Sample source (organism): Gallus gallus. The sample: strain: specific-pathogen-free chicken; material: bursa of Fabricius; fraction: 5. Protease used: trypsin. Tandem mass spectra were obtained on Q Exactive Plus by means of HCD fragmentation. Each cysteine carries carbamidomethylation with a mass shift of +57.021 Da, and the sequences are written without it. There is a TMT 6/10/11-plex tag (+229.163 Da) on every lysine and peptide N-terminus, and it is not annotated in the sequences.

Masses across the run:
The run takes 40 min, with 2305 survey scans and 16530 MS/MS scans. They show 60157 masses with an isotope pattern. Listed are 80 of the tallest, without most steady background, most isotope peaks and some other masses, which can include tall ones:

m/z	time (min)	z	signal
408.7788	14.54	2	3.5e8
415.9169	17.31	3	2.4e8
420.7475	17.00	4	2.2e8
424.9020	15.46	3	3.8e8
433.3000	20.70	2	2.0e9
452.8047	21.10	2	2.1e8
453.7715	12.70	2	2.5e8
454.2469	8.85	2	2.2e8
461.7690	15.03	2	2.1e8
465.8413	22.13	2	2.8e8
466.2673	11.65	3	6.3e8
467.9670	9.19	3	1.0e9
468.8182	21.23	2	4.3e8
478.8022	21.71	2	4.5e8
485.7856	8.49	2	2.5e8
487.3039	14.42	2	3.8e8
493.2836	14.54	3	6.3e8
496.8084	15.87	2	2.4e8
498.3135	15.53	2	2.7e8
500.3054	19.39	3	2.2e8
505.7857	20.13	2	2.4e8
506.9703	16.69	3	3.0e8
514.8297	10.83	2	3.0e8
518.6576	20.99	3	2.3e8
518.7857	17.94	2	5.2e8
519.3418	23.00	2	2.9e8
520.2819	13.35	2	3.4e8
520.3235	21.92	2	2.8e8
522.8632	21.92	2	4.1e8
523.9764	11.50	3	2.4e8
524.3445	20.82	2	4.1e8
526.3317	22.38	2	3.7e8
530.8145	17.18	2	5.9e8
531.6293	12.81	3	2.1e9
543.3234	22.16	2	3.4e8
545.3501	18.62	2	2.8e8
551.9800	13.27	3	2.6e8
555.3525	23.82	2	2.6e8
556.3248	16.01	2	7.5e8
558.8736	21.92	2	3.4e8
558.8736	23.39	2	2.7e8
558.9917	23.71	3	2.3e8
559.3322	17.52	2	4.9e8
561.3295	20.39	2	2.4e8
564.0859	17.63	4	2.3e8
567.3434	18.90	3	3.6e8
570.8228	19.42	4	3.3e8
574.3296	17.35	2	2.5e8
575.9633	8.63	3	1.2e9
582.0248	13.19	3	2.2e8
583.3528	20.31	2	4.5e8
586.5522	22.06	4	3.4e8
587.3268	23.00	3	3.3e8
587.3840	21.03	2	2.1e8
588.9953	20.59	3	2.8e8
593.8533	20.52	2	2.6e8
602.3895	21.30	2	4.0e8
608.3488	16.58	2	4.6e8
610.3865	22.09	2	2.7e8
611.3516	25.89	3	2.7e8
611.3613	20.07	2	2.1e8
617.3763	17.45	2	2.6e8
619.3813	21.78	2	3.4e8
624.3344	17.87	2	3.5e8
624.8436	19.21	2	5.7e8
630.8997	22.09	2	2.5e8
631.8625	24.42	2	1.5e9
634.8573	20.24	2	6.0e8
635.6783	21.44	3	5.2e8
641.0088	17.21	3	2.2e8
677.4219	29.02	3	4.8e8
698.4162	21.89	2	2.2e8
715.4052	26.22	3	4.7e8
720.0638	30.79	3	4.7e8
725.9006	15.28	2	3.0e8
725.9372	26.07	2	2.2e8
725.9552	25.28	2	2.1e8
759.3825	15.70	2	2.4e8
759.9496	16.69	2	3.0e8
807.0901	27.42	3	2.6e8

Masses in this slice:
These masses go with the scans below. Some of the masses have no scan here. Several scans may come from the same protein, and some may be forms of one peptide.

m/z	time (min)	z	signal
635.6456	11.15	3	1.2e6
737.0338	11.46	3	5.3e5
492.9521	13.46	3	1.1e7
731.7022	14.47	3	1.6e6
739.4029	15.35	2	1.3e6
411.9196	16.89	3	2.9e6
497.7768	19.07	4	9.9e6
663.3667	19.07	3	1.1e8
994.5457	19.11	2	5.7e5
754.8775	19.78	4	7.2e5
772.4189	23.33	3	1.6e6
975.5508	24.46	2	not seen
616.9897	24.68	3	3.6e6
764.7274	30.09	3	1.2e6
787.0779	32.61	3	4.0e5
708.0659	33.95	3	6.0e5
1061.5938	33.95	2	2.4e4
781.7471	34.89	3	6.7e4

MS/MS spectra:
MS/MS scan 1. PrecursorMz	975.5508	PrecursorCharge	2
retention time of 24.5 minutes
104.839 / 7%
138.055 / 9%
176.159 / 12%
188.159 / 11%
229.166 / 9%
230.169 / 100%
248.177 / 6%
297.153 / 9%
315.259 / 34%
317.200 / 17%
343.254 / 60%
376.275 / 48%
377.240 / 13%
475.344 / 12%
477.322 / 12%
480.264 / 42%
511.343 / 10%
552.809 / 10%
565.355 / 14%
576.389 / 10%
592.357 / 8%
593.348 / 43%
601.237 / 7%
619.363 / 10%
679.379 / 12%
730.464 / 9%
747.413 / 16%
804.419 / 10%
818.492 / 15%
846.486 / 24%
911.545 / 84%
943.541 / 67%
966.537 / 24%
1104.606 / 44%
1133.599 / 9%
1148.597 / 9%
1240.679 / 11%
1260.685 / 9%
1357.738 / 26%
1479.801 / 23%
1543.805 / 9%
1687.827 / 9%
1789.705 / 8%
Annotation: 230.17 (whole tag) | 317.20 (b1) | 376.28 (y1) | 480.26 (b2) | 552.81 (y8^2) | 565.36 (a3) | 592.36 (y3) | 593.35 (b3) | 679.38 (y4) | 747.41 (b5) | 818.49 (a6) | 846.49 (b6) | 943.54 (b7) | 966.54 (precursor-18^2) | 1104.61 (y8) | 1260.69 (y10) | 1357.74 (y11)
Peptide candidates: {"SYIPGVPQTVSSEK": 0.99}
From: Exocyst complex component 1 (EXOC1, A0A8V0YJX7)

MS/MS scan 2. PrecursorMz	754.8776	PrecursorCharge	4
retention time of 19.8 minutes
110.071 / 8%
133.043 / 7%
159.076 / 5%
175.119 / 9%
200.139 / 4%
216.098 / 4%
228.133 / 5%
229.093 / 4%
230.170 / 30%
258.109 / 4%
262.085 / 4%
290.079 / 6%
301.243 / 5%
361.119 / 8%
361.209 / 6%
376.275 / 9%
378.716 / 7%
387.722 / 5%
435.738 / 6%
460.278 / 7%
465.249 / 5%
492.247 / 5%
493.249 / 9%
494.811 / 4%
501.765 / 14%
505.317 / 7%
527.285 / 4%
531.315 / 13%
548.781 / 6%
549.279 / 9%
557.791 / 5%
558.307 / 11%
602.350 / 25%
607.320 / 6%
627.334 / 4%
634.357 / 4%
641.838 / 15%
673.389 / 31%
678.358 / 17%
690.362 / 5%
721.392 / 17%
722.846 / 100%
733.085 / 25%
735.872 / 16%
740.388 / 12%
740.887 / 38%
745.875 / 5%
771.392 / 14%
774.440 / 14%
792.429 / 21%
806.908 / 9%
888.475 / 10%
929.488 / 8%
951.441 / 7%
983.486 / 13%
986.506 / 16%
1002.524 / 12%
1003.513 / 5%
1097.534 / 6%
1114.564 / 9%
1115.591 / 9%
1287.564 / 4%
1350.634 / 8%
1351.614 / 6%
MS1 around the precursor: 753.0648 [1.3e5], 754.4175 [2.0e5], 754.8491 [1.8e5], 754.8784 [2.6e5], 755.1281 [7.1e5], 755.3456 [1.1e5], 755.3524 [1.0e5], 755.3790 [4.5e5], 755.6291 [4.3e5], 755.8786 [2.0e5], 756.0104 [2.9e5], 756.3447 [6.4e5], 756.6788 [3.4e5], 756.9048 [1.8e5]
Annotation: 110.07 (H immonium) | 133.04 (C(cam) immonium) | 159.08 (int AS) | 200.14 (int NL-28) | 216.10 (int TN) | 228.13 (int NL) | 229.09 (int NN) | 230.17 (whole tag) | 258.11 (int AAN[Deamidated]) | 262.09 (int CE-28) | 290.08 (int CE) | 361.12 (int CEA) | 361.21 (b1) | 376.28 (y1) | 460.28 (b2) | 465.25 (y6^2) | 505.32 (y2) | 531.32 (b3) | 548.78 (y8-18^2) | 549.28 (y8-17^2) | 557.79 (y8^2) | 602.35 (b4) | 607.32 (y9^2) | 634.36 (y3) | 673.39 (b5) | 678.36 (y11^2) | 721.39 (y4) | 735.87 (y12^2) | 771.39 (y13^2) | 774.44 (b6) | 792.43 (y5) | 806.91 (y14^2) | 888.48 (b7) | 929.49 (y6) | 951.44 (y16^2) | 986.51 (y7) | 1002.52 (b8) | 1097.53 (y8-17) | 1114.56 (y8) | 1115.59 (b9)
Peptide candidates: {"MVAAATNNLCEAAN[Deamidated]AAVQGHASEEK": 0.98}
From: Talin-1 (TLN1, P54939)

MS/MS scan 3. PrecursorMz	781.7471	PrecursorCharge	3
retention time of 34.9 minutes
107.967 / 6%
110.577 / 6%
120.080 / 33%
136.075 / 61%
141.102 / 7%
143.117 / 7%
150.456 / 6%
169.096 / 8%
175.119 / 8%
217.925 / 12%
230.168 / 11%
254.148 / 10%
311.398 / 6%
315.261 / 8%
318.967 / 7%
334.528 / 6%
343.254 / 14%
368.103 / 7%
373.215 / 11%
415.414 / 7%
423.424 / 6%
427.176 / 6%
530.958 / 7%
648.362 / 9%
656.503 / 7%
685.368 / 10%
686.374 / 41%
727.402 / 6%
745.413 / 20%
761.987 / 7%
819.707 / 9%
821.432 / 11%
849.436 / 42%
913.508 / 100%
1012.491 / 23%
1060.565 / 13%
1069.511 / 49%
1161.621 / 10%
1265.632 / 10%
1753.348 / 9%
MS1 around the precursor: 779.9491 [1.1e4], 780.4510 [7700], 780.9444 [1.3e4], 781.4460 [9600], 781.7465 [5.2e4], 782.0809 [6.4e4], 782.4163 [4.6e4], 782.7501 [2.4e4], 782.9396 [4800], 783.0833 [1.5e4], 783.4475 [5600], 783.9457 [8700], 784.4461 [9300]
Annotation: 120.08 (F immonium) | 136.08 (Y immonium) | 141.10 (int PA-28) | 169.10 (int PA) | 175.12 (y1) | 230.17 (whole tag) | 315.26 (a1) | 343.25 (b1) | 373.22 (y7^2) | 648.36 (y6) | 686.37 (b4) | 727.40 (y7-18) | 745.41 (y7) | 849.44 (b5) | 913.51 (y9) | 1012.49 (b6) | 1060.57 (y10) | 1069.51 (b7) | 1161.62 (y11) | 1265.63 (b9-18)
Peptide candidates: {"LPMDYYGITFPAPATLTSR": 0.99}
From: Ubiquitin associated protein 2 (UBAP2, A0A8V0YHU8)

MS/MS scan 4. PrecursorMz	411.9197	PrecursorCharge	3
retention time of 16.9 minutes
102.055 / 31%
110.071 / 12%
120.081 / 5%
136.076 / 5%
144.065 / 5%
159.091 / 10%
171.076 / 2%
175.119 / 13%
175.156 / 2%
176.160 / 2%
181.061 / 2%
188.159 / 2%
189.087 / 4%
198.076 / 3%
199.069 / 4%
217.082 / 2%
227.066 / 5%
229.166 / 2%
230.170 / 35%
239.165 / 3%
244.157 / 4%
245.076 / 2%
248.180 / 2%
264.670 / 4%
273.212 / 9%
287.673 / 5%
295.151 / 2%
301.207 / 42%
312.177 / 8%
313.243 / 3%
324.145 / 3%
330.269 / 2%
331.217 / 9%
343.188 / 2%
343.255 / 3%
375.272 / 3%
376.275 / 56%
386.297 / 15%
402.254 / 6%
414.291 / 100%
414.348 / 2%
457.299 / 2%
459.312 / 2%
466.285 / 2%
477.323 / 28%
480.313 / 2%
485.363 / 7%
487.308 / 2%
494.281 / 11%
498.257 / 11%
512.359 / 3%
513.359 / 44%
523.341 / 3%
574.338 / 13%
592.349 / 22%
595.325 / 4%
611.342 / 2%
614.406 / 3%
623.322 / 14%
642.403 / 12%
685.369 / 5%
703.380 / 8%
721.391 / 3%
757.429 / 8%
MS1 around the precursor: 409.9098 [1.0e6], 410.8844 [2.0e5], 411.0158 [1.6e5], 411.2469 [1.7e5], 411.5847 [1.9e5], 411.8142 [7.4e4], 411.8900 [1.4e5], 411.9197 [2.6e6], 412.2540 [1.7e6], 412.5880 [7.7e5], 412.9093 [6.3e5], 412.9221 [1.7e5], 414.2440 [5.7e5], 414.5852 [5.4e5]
Annotation: 102.06 (E immonium) | 189.09 (int DT-28) | 199.07 (int DT-18) | 217.08 (int DT) | 227.07 (int ED-18) | 230.17 (whole tag) | 239.17 (y2^2) | 245.08 (int ED) | 273.21 (a1) | 287.67 (y3-18^2) | 301.21 (b1) | 376.28 (y1) | 386.30 (a2) | 414.29 (b2) | 459.31 (y2-18) | 477.32 (y2) | 485.36 (a3) | 513.36 (b3) | 574.34 (y3-18) | 592.35 (y3) | 614.41 (a4) | 642.40 (b4) | 703.38 (y4-18) | 721.39 (y4) | 757.43 (b5)
Peptide candidates: {"ALVEDTK": 0.99}
From: Talin-1 (TLN1, P54939)

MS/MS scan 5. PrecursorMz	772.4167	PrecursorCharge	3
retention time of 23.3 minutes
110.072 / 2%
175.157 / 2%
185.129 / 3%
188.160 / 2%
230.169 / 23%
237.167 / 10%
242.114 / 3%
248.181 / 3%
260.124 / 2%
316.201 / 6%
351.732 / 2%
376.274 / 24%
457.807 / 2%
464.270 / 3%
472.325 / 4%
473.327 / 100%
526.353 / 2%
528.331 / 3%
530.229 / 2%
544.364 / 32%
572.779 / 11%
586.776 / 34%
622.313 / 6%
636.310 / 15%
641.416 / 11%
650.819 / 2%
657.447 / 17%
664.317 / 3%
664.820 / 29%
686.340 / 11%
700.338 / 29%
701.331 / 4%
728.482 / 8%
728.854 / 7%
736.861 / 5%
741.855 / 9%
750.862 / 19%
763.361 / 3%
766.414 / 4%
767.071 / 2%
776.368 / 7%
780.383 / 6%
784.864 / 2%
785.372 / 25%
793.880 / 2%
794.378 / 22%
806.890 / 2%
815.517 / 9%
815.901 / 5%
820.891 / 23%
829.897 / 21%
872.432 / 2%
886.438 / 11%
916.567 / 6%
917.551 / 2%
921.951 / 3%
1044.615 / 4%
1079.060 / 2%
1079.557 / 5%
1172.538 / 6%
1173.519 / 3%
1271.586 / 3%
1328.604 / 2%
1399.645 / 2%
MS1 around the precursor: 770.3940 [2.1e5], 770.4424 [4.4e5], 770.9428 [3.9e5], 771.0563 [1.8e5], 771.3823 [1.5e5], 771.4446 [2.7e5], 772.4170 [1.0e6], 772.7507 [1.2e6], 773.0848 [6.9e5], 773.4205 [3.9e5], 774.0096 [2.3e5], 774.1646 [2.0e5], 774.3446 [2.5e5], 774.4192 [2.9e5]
Annotation: none
Peptide candidates: none found

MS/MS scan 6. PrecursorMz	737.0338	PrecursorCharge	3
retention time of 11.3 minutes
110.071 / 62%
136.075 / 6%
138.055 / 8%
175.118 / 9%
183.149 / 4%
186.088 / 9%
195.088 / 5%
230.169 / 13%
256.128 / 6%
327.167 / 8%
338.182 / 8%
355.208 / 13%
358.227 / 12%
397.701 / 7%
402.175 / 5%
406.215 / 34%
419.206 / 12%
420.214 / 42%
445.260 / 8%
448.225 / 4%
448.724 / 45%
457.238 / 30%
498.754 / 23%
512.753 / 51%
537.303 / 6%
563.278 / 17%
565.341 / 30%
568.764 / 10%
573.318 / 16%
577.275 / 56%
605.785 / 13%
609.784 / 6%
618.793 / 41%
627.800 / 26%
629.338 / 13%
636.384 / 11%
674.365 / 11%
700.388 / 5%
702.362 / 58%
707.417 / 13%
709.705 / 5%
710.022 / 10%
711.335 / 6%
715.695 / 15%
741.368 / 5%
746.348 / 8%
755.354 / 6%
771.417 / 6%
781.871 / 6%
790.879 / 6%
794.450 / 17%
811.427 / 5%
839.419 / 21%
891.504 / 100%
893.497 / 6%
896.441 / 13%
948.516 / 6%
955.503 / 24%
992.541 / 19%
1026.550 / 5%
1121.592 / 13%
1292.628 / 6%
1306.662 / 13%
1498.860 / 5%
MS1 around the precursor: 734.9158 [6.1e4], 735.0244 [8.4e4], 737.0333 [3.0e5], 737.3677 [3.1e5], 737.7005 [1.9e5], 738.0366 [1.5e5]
Annotation: 110.07 (H immonium) | 175.12 (y1) | 186.09 (int GQ) | 195.09 (int HG) | 230.17 (whole tag) | 256.13 (int PSA) | 327.17 (int PSAA) | 355.21 (y3-64) | 358.23 (b1) | 402.18 (y3-17) | 419.21 (y3) | 420.21 (b5^2) | 445.26 (b2) | 448.72 (b6^2) | 512.75 (b7^2) | 537.30 (int PSAAPI) | 565.34 (y5-64) | 568.76 (b8-17^2) | 573.32 (b3) | 577.28 (b8^2) | 618.79 (b9-18^2) | 627.80 (b9^2) | 629.34 (y5) | 636.38 (y6-64) | 674.37 (a4) | 702.36 (b4) | 707.42 (y7-64) | 746.35 (b12-18^2) | 755.35 (b12^2) | 771.42 (y7) | 781.87 (b13-18^2) | 790.88 (b13^2) | 794.45 (y8-64) | 811.43 (a5) | 839.42 (b5) | 891.50 (y9-64) | 896.44 (b6) | 955.50 (y9) | 1121.59 (y11-64)
Peptide candidates: {"QSQEHGQETPSAAPIPM[Oxidation]R": 0.99}
From: G-patch domain and KOW motifs-containing protein (GPKOW, A0A8V0XD71)

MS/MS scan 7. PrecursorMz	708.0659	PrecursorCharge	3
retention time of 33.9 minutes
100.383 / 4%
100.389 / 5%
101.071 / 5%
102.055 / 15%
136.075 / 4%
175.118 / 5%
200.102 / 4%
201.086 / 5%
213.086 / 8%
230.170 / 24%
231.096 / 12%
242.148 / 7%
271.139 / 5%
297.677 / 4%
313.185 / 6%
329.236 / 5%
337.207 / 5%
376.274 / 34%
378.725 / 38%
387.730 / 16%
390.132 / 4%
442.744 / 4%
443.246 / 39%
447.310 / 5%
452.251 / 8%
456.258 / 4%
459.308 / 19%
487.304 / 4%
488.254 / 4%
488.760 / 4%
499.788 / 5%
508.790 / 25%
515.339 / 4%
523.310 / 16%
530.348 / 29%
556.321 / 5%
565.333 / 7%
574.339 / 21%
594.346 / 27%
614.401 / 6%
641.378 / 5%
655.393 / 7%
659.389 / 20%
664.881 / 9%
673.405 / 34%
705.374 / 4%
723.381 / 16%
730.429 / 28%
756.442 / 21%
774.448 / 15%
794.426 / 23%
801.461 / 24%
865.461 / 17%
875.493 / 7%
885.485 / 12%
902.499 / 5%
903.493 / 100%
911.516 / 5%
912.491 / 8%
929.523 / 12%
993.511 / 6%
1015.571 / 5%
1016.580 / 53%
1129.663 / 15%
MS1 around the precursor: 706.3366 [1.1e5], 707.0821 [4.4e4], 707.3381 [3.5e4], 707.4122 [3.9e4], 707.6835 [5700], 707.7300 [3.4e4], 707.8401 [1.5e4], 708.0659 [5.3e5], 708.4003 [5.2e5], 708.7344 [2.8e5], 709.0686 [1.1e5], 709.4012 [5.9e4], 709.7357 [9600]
Annotation: 101.07 (Q immonium) | 102.06 (E immonium) | 200.10 (int QA) | 201.09 (int AE) | 213.09 (int TE-18) | 230.17 (whole tag) | 231.10 (int TE) | 242.15 (int IQ) | 271.14 (int QAA) | 297.68 (y3^2) | 313.19 (int IQA) | 329.24 (b1) | 376.27 (y1) | 443.25 (int VTEL) | 459.31 (a3) | 487.30 (b3) | 488.25 (y7-18^2) | 488.76 (y7-18^2 isotope) | 523.31 (y2) | 530.35 (y3-64) | 556.32 (b4-18) | 574.34 (b4) | 594.35 (y3) | 655.39 (b5-18) | 659.39 (y4-64) | 673.41 (b5) | 705.37 (y4-18) | 723.38 (y4) | 730.43 (y5-64) | 756.44 (b6-18) | 774.45 (b6) | 794.43 (y5) | 801.46 (y6-64) | 865.46 (y6) | 885.49 (b7-18) | 903.49 (b7) | 929.52 (y7-64) | 993.51 (y7) | 1016.58 (b8) | 1129.66 (b9)
Peptide candidates: {"VASSVTELIQAAEAM[Oxidation]K": 0.99}
From: Talin-1 (TLN1, P54939)

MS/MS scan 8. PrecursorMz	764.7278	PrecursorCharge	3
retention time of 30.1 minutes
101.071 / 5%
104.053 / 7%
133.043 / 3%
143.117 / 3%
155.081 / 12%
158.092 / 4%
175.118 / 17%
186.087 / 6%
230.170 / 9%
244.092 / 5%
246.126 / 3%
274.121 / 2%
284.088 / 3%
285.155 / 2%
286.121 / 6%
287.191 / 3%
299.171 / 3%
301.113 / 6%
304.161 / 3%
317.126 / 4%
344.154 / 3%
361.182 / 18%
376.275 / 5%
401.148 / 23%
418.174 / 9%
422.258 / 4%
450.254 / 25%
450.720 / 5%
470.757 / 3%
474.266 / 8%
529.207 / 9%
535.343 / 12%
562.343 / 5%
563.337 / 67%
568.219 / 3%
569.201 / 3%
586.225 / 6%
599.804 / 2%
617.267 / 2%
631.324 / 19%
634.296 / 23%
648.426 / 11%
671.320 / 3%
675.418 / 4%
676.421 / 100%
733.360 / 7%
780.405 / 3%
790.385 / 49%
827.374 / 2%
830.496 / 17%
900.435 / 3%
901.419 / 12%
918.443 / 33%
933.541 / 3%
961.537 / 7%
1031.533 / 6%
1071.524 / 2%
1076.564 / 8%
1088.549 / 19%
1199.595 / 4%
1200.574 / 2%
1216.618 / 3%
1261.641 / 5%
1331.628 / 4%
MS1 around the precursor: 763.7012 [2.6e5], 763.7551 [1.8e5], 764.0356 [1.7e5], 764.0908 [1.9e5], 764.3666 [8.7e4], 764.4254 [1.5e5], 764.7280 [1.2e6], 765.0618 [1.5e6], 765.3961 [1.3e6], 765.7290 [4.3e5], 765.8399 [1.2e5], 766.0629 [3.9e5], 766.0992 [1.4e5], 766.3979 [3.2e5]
Annotation: 101.07 (Q immonium) | 104.05 (M immonium) | 133.04 (C(cam) immonium) | 155.08 (int PG) | 158.09 (y1-17) | 175.12 (y1) | 186.09 (int QG) | 230.17 (whole tag) | 244.09 (int DQ) | 246.13 (int CI-28) | 274.12 (int CI) | 285.16 (int QGV) | 286.12 (int PGM) | 287.19 (b1) | 299.17 (int QGL) | 301.11 (int DQG) | 304.16 (y2) | 317.13 (int GVC) | 344.15 (y3-17) | 361.18 (y3) | 401.15 (int PGMD) | 422.26 (a2) | 450.25 (b2) | 450.72 (y8-18^2) | 474.27 (y4) | 529.21 (int PGMDQ) | 535.34 (a3) | 563.34 (b3) | 586.23 (int PGMDQG) | 599.80 (y11-18^2) | 617.27 (y5-17) | 634.30 (y5) | 648.43 (a4) | 676.42 (b4) | 733.36 (y6) | 790.39 (y7) | 830.50 (b6) | 900.44 (y8-18) | 901.42 (y8-17) | 918.44 (y8) | 933.54 (a7) | 961.54 (b7) | 1031.53 (y9) | 1071.52 (y10-17) | 1076.56 (b8) | 1088.55 (y10) | 1261.64 (b10) | 1331.63 (y12)
Peptide candidates: {"GYIIPGMDQGLQGVCIGER": 0.99}
From: peptidylprolyl isomerase (FKBP10, A0A8V0ZPD8)

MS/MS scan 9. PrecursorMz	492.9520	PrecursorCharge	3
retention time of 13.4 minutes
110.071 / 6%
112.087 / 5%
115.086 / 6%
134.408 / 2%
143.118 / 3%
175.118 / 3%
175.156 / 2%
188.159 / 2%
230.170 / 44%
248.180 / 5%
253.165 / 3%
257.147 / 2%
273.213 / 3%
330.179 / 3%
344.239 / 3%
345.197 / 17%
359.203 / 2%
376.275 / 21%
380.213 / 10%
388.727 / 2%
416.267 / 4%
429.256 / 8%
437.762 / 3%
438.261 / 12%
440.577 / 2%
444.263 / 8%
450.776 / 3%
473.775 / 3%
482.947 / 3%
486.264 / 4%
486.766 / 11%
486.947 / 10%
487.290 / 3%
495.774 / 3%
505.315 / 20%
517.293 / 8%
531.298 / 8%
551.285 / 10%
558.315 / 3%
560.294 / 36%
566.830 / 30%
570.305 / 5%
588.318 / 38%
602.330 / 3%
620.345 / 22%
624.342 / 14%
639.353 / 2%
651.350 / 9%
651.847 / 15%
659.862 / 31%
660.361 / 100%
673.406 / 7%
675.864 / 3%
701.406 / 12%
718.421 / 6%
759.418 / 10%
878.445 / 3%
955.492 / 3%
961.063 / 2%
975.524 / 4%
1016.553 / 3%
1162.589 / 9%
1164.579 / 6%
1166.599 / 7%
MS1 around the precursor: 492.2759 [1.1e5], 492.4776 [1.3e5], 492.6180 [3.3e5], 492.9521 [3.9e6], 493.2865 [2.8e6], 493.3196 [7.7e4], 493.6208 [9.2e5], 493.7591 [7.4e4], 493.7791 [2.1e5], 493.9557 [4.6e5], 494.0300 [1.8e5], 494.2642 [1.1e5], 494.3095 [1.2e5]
Annotation: 112.09 (R-17 immonium) | 230.17 (whole tag) | 253.17 (y2^2) | 345.20 (b1) | 376.28 (y1) | 380.21 (y4-17^2) | 388.73 (y4^2) | 416.27 (a2) | 429.26 (b6^2) | 444.26 (b2) | 473.78 (y6^2) | 486.77 (b7^2) | 486.95 (precursor-18^3) | 505.32 (y2) | 517.29 (y7^2) | 531.30 (b3) | 551.29 (b8^2) | 558.32 (y8-17^2) | 566.83 (y8^2) | 570.31 (b4-18) | 588.32 (b4) | 602.33 (y3-18) | 620.35 (y3) | 673.41 (a5) | 701.41 (b5) | 759.42 (y4-17) | 955.49 (b7-17) | 1016.55 (y7-17)
Peptide candidates: {"DVSGLRDEK": 0.99}
From: GTP-binding protein 4 (GTPBP4, A0A8V0XI23)

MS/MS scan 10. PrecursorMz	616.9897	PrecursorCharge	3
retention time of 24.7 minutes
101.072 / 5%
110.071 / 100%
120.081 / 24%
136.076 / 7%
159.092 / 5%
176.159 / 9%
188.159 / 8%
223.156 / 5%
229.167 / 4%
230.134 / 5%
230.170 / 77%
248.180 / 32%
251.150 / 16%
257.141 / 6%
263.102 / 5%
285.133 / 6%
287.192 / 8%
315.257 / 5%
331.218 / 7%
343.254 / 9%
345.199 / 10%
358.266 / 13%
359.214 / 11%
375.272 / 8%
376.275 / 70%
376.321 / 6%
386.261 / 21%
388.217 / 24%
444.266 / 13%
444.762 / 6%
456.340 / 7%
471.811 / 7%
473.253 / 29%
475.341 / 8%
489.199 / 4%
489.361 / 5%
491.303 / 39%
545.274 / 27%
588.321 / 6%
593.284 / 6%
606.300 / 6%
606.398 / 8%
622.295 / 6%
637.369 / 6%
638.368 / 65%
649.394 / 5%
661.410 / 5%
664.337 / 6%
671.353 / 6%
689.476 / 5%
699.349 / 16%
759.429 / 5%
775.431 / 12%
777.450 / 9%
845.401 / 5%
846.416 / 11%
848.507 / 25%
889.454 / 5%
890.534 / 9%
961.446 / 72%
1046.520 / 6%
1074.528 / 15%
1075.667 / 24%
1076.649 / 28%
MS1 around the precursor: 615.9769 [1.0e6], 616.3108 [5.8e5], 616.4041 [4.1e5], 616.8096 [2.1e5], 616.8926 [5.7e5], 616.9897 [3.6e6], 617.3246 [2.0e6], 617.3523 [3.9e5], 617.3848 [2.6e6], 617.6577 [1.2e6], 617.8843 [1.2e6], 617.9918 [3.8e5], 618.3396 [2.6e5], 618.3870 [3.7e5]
Annotation: 110.07 (H immonium) | 120.08 (F immonium) | 223.16 (int LH-28) | 230.17 (whole tag) | 251.15 (int LH) | 257.14 (int HF-28) | 263.10 (int FD) | 285.13 (int HF) | 331.22 (a1) | 358.27 (y1-18) | 359.21 (b1) | 376.28 (y1) | 388.22 (y4^2) | 444.76 (y5^2) | 473.25 (b2) | 489.20 (int PEFD) | 491.30 (y2) | 606.30 (b8^2) | 638.37 (y3) | 671.35 (a4) | 699.35 (b4) | 775.43 (y4) | 846.42 (b5) | 961.45 (b6) | 1074.53 (b7)
Peptide candidates: {"ENPEFDLHFDK": 0.99}
From: Exocyst complex component 1 (EXOC1, A0A8V0YJX7)

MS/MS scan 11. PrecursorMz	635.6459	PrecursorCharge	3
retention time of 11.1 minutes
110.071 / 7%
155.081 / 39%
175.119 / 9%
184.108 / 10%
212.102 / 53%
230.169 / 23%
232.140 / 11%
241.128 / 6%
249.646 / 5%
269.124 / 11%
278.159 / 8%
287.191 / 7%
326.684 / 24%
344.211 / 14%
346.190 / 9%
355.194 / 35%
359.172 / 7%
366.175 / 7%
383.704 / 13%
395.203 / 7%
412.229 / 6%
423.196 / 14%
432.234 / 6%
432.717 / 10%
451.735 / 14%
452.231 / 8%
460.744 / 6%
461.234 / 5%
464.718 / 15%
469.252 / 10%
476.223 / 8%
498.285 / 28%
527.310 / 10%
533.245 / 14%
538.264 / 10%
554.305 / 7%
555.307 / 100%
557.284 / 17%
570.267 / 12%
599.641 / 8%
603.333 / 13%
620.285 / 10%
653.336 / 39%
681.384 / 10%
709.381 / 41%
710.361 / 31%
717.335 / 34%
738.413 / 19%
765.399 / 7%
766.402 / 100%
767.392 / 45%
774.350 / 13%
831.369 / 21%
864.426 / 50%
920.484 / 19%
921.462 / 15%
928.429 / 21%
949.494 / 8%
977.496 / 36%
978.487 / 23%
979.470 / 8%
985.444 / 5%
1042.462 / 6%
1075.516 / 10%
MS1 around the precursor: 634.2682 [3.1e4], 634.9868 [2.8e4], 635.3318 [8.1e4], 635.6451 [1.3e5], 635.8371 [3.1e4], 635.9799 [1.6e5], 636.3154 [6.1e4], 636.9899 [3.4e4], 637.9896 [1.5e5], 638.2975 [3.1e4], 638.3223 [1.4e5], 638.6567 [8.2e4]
Annotation: 155.08 (int GP) | 175.12 (y1) | 212.10 (int GPG) | 230.17 (whole tag) | 232.14 (y2) | 269.12 (int GPGG) | 287.19 (b1) | 344.21 (b2) | 359.17 (y7^2) | 366.18 (int PGGPG) | 412.23 (y4-64) | 423.20 (int PGGPGG) | 432.72 (y10-64^2) | 464.72 (y10^2) | 469.25 (y5-64) | 476.22 (y4) | 498.29 (b4) | 527.31 (a5) | 533.25 (y5) | 538.26 (y13-64^2) | 555.31 (b5) | 570.27 (y13^2) | 620.29 (y6) | 653.34 (y7-64) | 681.38 (a7) | 709.38 (b7) | 710.36 (y8-64) | 717.34 (y7) | 766.40 (b8) | 774.35 (y8) | 831.37 (y9) | 864.43 (y10-64) | 920.48 (b10) | 928.43 (y10) | 977.50 (b11) | 985.44 (y11) | 1042.46 (y12)
Peptide candidates: {"GGPGGPGGPGGPGGPSGPM[Oxidation]GR": 0.99}
From: RRM domain-containing protein (RCJMB04_1k19, Q5ZML8)

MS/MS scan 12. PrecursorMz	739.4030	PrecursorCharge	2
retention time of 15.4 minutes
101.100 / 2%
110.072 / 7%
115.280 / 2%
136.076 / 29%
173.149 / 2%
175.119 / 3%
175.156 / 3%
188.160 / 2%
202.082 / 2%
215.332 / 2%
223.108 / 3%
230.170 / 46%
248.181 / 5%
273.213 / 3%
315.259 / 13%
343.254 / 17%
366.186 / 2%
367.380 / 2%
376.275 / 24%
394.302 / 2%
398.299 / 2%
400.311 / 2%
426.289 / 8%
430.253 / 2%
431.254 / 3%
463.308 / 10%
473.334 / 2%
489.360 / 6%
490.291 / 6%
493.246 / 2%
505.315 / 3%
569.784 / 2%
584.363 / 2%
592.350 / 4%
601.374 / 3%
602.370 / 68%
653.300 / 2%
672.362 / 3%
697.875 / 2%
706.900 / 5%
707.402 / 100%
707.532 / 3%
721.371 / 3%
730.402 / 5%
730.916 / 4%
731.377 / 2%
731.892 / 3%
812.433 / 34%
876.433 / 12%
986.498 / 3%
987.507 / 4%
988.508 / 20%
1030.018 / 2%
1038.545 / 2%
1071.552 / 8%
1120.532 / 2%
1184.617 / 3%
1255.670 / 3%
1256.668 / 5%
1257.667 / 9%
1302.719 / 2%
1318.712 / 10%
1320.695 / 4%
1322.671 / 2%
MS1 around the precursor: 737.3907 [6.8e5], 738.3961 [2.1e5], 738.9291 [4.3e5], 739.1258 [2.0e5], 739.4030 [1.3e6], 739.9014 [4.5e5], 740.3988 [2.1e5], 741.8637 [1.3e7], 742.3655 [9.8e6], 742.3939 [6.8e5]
Annotation: 230.17 (whole tag) | 315.26 (a1) | 343.25 (b1) | 376.28 (y1) | 426.29 (b2-64) | 490.29 (b2) | 505.32 (y2) | 584.36 (y3-18) | 602.37 (y3) | 707.40 (precursor-64^2) | 730.40 (precursor-18^2) | 812.43 (b6-64) | 876.43 (b6) | 988.51 (y7) | 1071.55 (y8-64)
Peptide candidates: {"LM[Oxidation]PSSDPEK": 0.95}
From: peptidylprolyl isomerase (FKBP10, A0A8V0ZPD8)

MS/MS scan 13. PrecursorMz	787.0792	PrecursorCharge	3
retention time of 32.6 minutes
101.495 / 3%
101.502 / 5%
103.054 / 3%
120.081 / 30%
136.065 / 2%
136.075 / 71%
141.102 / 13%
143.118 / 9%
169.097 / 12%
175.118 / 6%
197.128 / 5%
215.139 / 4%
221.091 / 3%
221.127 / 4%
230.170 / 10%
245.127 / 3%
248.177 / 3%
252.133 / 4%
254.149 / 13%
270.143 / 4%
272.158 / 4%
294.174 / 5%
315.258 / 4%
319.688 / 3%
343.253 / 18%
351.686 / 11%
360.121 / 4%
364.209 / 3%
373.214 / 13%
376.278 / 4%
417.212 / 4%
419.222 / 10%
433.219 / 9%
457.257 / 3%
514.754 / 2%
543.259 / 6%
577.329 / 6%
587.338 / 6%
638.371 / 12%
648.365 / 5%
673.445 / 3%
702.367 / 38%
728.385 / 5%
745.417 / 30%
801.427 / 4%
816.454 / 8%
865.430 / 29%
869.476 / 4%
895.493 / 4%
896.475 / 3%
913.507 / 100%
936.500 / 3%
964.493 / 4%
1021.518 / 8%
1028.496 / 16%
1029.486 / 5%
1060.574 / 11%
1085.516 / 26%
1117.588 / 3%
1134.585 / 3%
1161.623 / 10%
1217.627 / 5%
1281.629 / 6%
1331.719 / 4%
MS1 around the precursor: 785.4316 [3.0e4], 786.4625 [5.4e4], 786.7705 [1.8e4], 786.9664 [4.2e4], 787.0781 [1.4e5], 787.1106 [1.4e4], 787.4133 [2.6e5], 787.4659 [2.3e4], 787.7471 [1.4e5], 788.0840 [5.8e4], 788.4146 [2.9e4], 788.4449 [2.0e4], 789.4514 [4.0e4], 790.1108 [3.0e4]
Relative to scan 3, this peptide measures about 16.00 Da heavier. Recurring here: scan 3's b1, y1, y6, y7, y7^2, y9, y10 and y11. Shifted by that mass: that scan's b4 to 702.37, b5 to 865.43, b6 to 1028.50, b7 to 1085.52.
Annotation: 120.08 (F immonium) | 136.08 (Y immonium) | 141.10 (int PA-28) | 169.10 (int PA) | 175.12 (y1) | 197.13 (int IT-18) | 215.14 (int IT) | 221.09 (int YG) | 230.17 (whole tag) | 245.13 (y2-17) | 252.13 (int PAT-18) | 254.15 (int GIT-18) | 270.14 (int PAT) | 272.16 (int GIT) | 315.26 (a1) | 343.25 (b1) | 360.12 (int PM[Oxidation]D) | 364.21 (y7-18^2) | 373.21 (y7^2) | 417.21 (int TFPA) | 457.26 (y9^2) | 577.33 (y5) | 587.34 (b3) | 638.37 (b4-64) | 648.37 (y6) | 702.37 (b4) | 728.39 (y7-17) | 745.42 (y7) | 801.43 (b5-64) | 816.45 (y8) | 865.43 (b5) | 895.49 (y9-18) | 896.48 (y9-17) | 913.51 (y9) | 964.49 (b6-64) | 1021.52 (b7-64) | 1028.50 (b6) | 1060.57 (y10) | 1085.52 (b7) | 1161.62 (y11) | 1281.63 (b9-18) | 1331.72 (y13)
Peptide candidates: {"LPM[Oxidation]DYYGITFPAPATLTSR": 0.99}
From: Ubiquitin associated protein 2 (UBAP2, A0A8V0YHU8)

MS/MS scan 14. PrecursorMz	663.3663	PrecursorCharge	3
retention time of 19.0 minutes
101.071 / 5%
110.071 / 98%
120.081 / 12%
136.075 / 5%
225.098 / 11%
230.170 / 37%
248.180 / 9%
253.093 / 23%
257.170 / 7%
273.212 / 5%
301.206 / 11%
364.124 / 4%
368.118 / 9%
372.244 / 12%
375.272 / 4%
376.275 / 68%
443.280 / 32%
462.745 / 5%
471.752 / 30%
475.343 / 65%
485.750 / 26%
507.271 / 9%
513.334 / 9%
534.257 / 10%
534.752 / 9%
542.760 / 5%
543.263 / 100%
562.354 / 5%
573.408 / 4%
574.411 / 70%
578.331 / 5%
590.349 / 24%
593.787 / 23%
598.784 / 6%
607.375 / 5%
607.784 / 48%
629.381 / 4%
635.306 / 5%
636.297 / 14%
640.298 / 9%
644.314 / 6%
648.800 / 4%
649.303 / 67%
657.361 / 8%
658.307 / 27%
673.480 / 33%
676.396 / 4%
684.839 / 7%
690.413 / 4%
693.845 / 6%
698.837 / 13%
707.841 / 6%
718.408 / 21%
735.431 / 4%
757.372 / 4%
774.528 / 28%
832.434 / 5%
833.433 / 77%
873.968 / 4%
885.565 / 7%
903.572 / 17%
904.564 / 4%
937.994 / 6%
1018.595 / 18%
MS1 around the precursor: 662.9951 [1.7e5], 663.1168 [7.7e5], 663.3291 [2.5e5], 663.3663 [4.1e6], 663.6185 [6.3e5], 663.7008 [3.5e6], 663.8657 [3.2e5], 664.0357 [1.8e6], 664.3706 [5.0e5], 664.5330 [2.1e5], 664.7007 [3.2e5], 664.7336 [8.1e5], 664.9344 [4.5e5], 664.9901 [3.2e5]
Annotation: 101.07 (Q immonium) | 110.07 (H immonium) | 120.08 (F immonium) | 225.10 (int DH-28) | 230.17 (whole tag) | 253.09 (int DH) | 273.21 (a1) | 301.21 (b1) | 368.12 (int DHD) | 372.24 (b2) | 376.28 (y1) | 443.28 (b3) | 475.34 (y2) | 485.75 (b7^2) | 534.26 (b8-18^2) | 534.75 (b8-17^2) | 543.26 (b8^2) | 562.35 (a4) | 574.41 (y3) | 578.33 (y8^2) | 590.35 (b4) | 598.78 (b9-18^2) | 607.78 (b9^2) | 649.30 (b10-18^2) | 657.36 (precursor-18^3) | 658.31 (b10^2) | 673.48 (y4) | 690.41 (a5) | 698.84 (b11-18^2) | 707.84 (b11^2) | 718.41 (b5) | 757.37 (b12^2) | 774.53 (y5) | 833.43 (b6) | 885.57 (y6-18) | 903.57 (y6) | 1018.60 (y7)
Peptide candidates: {"AAAFQDHDETVVVK": 0.99}
From: Talin-1 (TLN1, P54939)

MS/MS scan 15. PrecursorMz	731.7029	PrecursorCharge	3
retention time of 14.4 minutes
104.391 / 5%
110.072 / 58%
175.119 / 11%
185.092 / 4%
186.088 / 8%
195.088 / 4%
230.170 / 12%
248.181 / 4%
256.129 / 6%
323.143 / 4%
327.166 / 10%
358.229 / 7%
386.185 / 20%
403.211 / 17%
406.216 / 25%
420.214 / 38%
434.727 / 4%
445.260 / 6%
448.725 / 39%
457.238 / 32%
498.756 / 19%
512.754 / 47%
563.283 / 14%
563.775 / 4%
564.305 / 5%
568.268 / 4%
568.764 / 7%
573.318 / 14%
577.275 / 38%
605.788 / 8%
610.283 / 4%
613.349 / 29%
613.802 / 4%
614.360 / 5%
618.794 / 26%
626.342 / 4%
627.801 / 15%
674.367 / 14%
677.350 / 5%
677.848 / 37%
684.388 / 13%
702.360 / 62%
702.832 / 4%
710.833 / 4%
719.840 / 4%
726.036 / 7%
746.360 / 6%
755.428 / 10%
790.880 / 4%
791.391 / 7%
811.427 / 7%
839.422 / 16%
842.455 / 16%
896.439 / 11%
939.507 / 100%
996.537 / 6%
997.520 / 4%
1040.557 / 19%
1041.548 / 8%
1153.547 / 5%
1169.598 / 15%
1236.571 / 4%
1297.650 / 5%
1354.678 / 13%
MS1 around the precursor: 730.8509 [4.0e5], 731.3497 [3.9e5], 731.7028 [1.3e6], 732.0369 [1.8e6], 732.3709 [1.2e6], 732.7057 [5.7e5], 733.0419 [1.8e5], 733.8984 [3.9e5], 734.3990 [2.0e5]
Against scan 6, this peptide measures about 15.99 Da lighter. The peaks in common include scan 6's b5^2, b6, b6^2, b7^2, b8^2, b9^2, b13^2 and y1. Moved by the same mass: scan 6's y3 to 403.21, y5 to 613.35, y7 to 755.43, y9 to 939.51.
Annotation: 110.07 (H immonium) | 175.12 (y1) | 185.09 (int PS) | 186.09 (int GQ) | 195.09 (int HG) | 230.17 (whole tag) | 256.13 (int PSA) | 323.14 (int HGQ) | 327.17 (int PSAA) | 358.23 (b1) | 386.19 (y3-17) | 403.21 (y3) | 420.21 (b5^2) | 445.26 (b2) | 448.73 (b6^2) | 512.75 (b7^2) | 568.27 (b8-18^2) | 568.76 (b8-17^2) | 573.32 (b3) | 577.28 (b8^2) | 613.35 (y5) | 618.79 (b9-18^2) | 627.80 (b9^2) | 674.37 (a4) | 677.85 (y13^2) | 684.39 (y6) | 702.36 (b4) | 710.83 (b11-18^2) | 719.84 (b11^2) | 726.04 (precursor-17^3) | 755.43 (y7) | 790.88 (b13^2) | 811.43 (a5) | 839.42 (b5) | 842.46 (y8) | 896.44 (b6) | 939.51 (y9) | 1040.56 (y10) | 1153.55 (b8) | 1169.60 (y11) | 1236.57 (b9-18) | 1297.65 (y12) | 1354.68 (y13)
Peptide candidates: {"QSQEHGQETPSAAPIPMR": 0.99}
From: G-patch domain and KOW motifs-containing protein (GPKOW, A0A8V0XD71)

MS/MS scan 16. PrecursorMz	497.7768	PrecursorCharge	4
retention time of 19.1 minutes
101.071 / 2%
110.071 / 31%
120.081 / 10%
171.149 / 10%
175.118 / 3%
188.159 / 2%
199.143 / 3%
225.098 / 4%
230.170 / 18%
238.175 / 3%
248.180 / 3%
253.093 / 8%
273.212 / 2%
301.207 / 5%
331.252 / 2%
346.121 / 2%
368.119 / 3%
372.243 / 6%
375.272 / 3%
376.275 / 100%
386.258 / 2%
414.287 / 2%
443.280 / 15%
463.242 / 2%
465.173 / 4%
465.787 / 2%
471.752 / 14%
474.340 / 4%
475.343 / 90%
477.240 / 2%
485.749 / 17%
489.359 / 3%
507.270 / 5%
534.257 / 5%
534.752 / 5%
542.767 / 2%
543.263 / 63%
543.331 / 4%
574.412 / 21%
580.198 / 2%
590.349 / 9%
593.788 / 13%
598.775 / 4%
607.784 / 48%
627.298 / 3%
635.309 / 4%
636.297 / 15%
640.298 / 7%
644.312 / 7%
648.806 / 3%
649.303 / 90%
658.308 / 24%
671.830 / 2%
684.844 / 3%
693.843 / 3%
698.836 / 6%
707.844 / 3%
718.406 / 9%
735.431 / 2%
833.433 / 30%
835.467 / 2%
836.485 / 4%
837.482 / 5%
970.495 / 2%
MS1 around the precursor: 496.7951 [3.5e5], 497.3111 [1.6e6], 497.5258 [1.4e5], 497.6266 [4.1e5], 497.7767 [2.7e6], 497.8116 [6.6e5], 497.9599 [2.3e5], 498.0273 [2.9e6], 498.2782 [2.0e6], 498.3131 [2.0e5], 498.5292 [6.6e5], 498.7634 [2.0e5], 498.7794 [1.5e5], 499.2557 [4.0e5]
The same neutral mass as scan 14, at another charge and at about the same time. The peaks in common include scan 14's b7^2, b8^2, b9^2, b10^2, b11^2, y1, y2 and y3.
Annotation: 101.07 (Q immonium) | 110.07 (H immonium) | 120.08 (F immonium) | 171.15 (int VV-28) | 199.14 (int VV) | 225.10 (int DH-28) | 230.17 (whole tag) | 238.18 (y2^2) | 253.09 (int DH) | 273.21 (a1) | 301.21 (b1) | 346.12 (int DET) | 368.12 (int DHD) | 372.24 (b2) | 376.28 (y1) | 443.28 (b3) | 475.34 (y2) | 477.24 (b7-17^2) | 485.75 (b7^2) | 534.26 (b8-18^2) | 534.75 (b8-17^2) | 543.26 (b8^2) | 574.41 (y3) | 590.35 (b4) | 598.78 (b9-18^2) | 607.78 (b9^2) | 649.30 (b10-18^2) | 658.31 (b10^2) | 698.84 (b11-18^2) | 707.84 (b11^2) | 718.41 (b5) | 833.43 (b6) | 970.50 (b7)
Peptide candidates: {"AAAFQDHDETVVVK": 0.99}
From: Talin-1 (TLN1, P54939)

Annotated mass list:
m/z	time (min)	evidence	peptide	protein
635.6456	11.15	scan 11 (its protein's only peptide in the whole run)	GGPGGPGGPGGPGGPSGPM[Oxidation]GR	RRM domain-containing protein (Q5ZML8) (rests on one peptide)
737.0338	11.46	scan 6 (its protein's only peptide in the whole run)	QSQEHGQETPSAAPIPM[Oxidation]R	GPKOW (rests on one peptide)
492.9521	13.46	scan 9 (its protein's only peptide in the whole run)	DVSGLRDEK	GTPBP4 (rests on one peptide)
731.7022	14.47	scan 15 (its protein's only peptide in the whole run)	QSQEHGQETPSAAPIPMR	GPKOW (rests on one peptide)
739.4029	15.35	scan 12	LM[Oxidation]PSSDPEK	FKBP10
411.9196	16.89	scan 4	ALVEDTK	TLN1
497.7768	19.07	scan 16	AAAFQDHDETVVVK	TLN1
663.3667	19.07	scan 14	AAAFQDHDETVVVK	TLN1
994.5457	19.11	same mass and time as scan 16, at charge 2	AAAFQDHDETVVVK	TLN1
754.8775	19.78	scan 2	MVAAATNNLCEAAN[Deamidated]AAVQGHASEEK	TLN1
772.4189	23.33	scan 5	unassigned	-
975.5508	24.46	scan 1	SYIPGVPQTVSSEK	EXOC1
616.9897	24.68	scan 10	ENPEFDLHFDK	EXOC1
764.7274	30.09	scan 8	GYIIPGMDQGLQGVCIGER	FKBP10
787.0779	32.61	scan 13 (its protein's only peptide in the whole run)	LPM[Oxidation]DYYGITFPAPATLTSR	UBAP2 (rests on one peptide)
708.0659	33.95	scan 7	VASSVTELIQAAEAM[Oxidation]K	TLN1
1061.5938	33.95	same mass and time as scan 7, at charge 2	VASSVTELIQAAEAM[Oxidation]K	TLN1
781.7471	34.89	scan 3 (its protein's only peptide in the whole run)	LPMDYYGITFPAPATLTSR	UBAP2 (rests on one peptide)

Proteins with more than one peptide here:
- Scans 1 and 10: 2 peptides of Exocyst complex component 1 (EXOC1, A0A8V0YJX7). These scans cover residues 86-96 and 582-595 of its 913 residues.
- Scans 2, 4, 7, 14 and 16: 4 peptides of Talin-1 (TLN1, P54939). These scans cover residues 2024-2030, 2275-2290, 2398-2422 and 2476-2489 of its 2541 residues.
- Scans 8 and 12: 2 peptides of peptidylprolyl isomerase (FKBP10, A0A8V0ZPD8). These scans cover residues 303-321 and 562-570 of its 607 residues.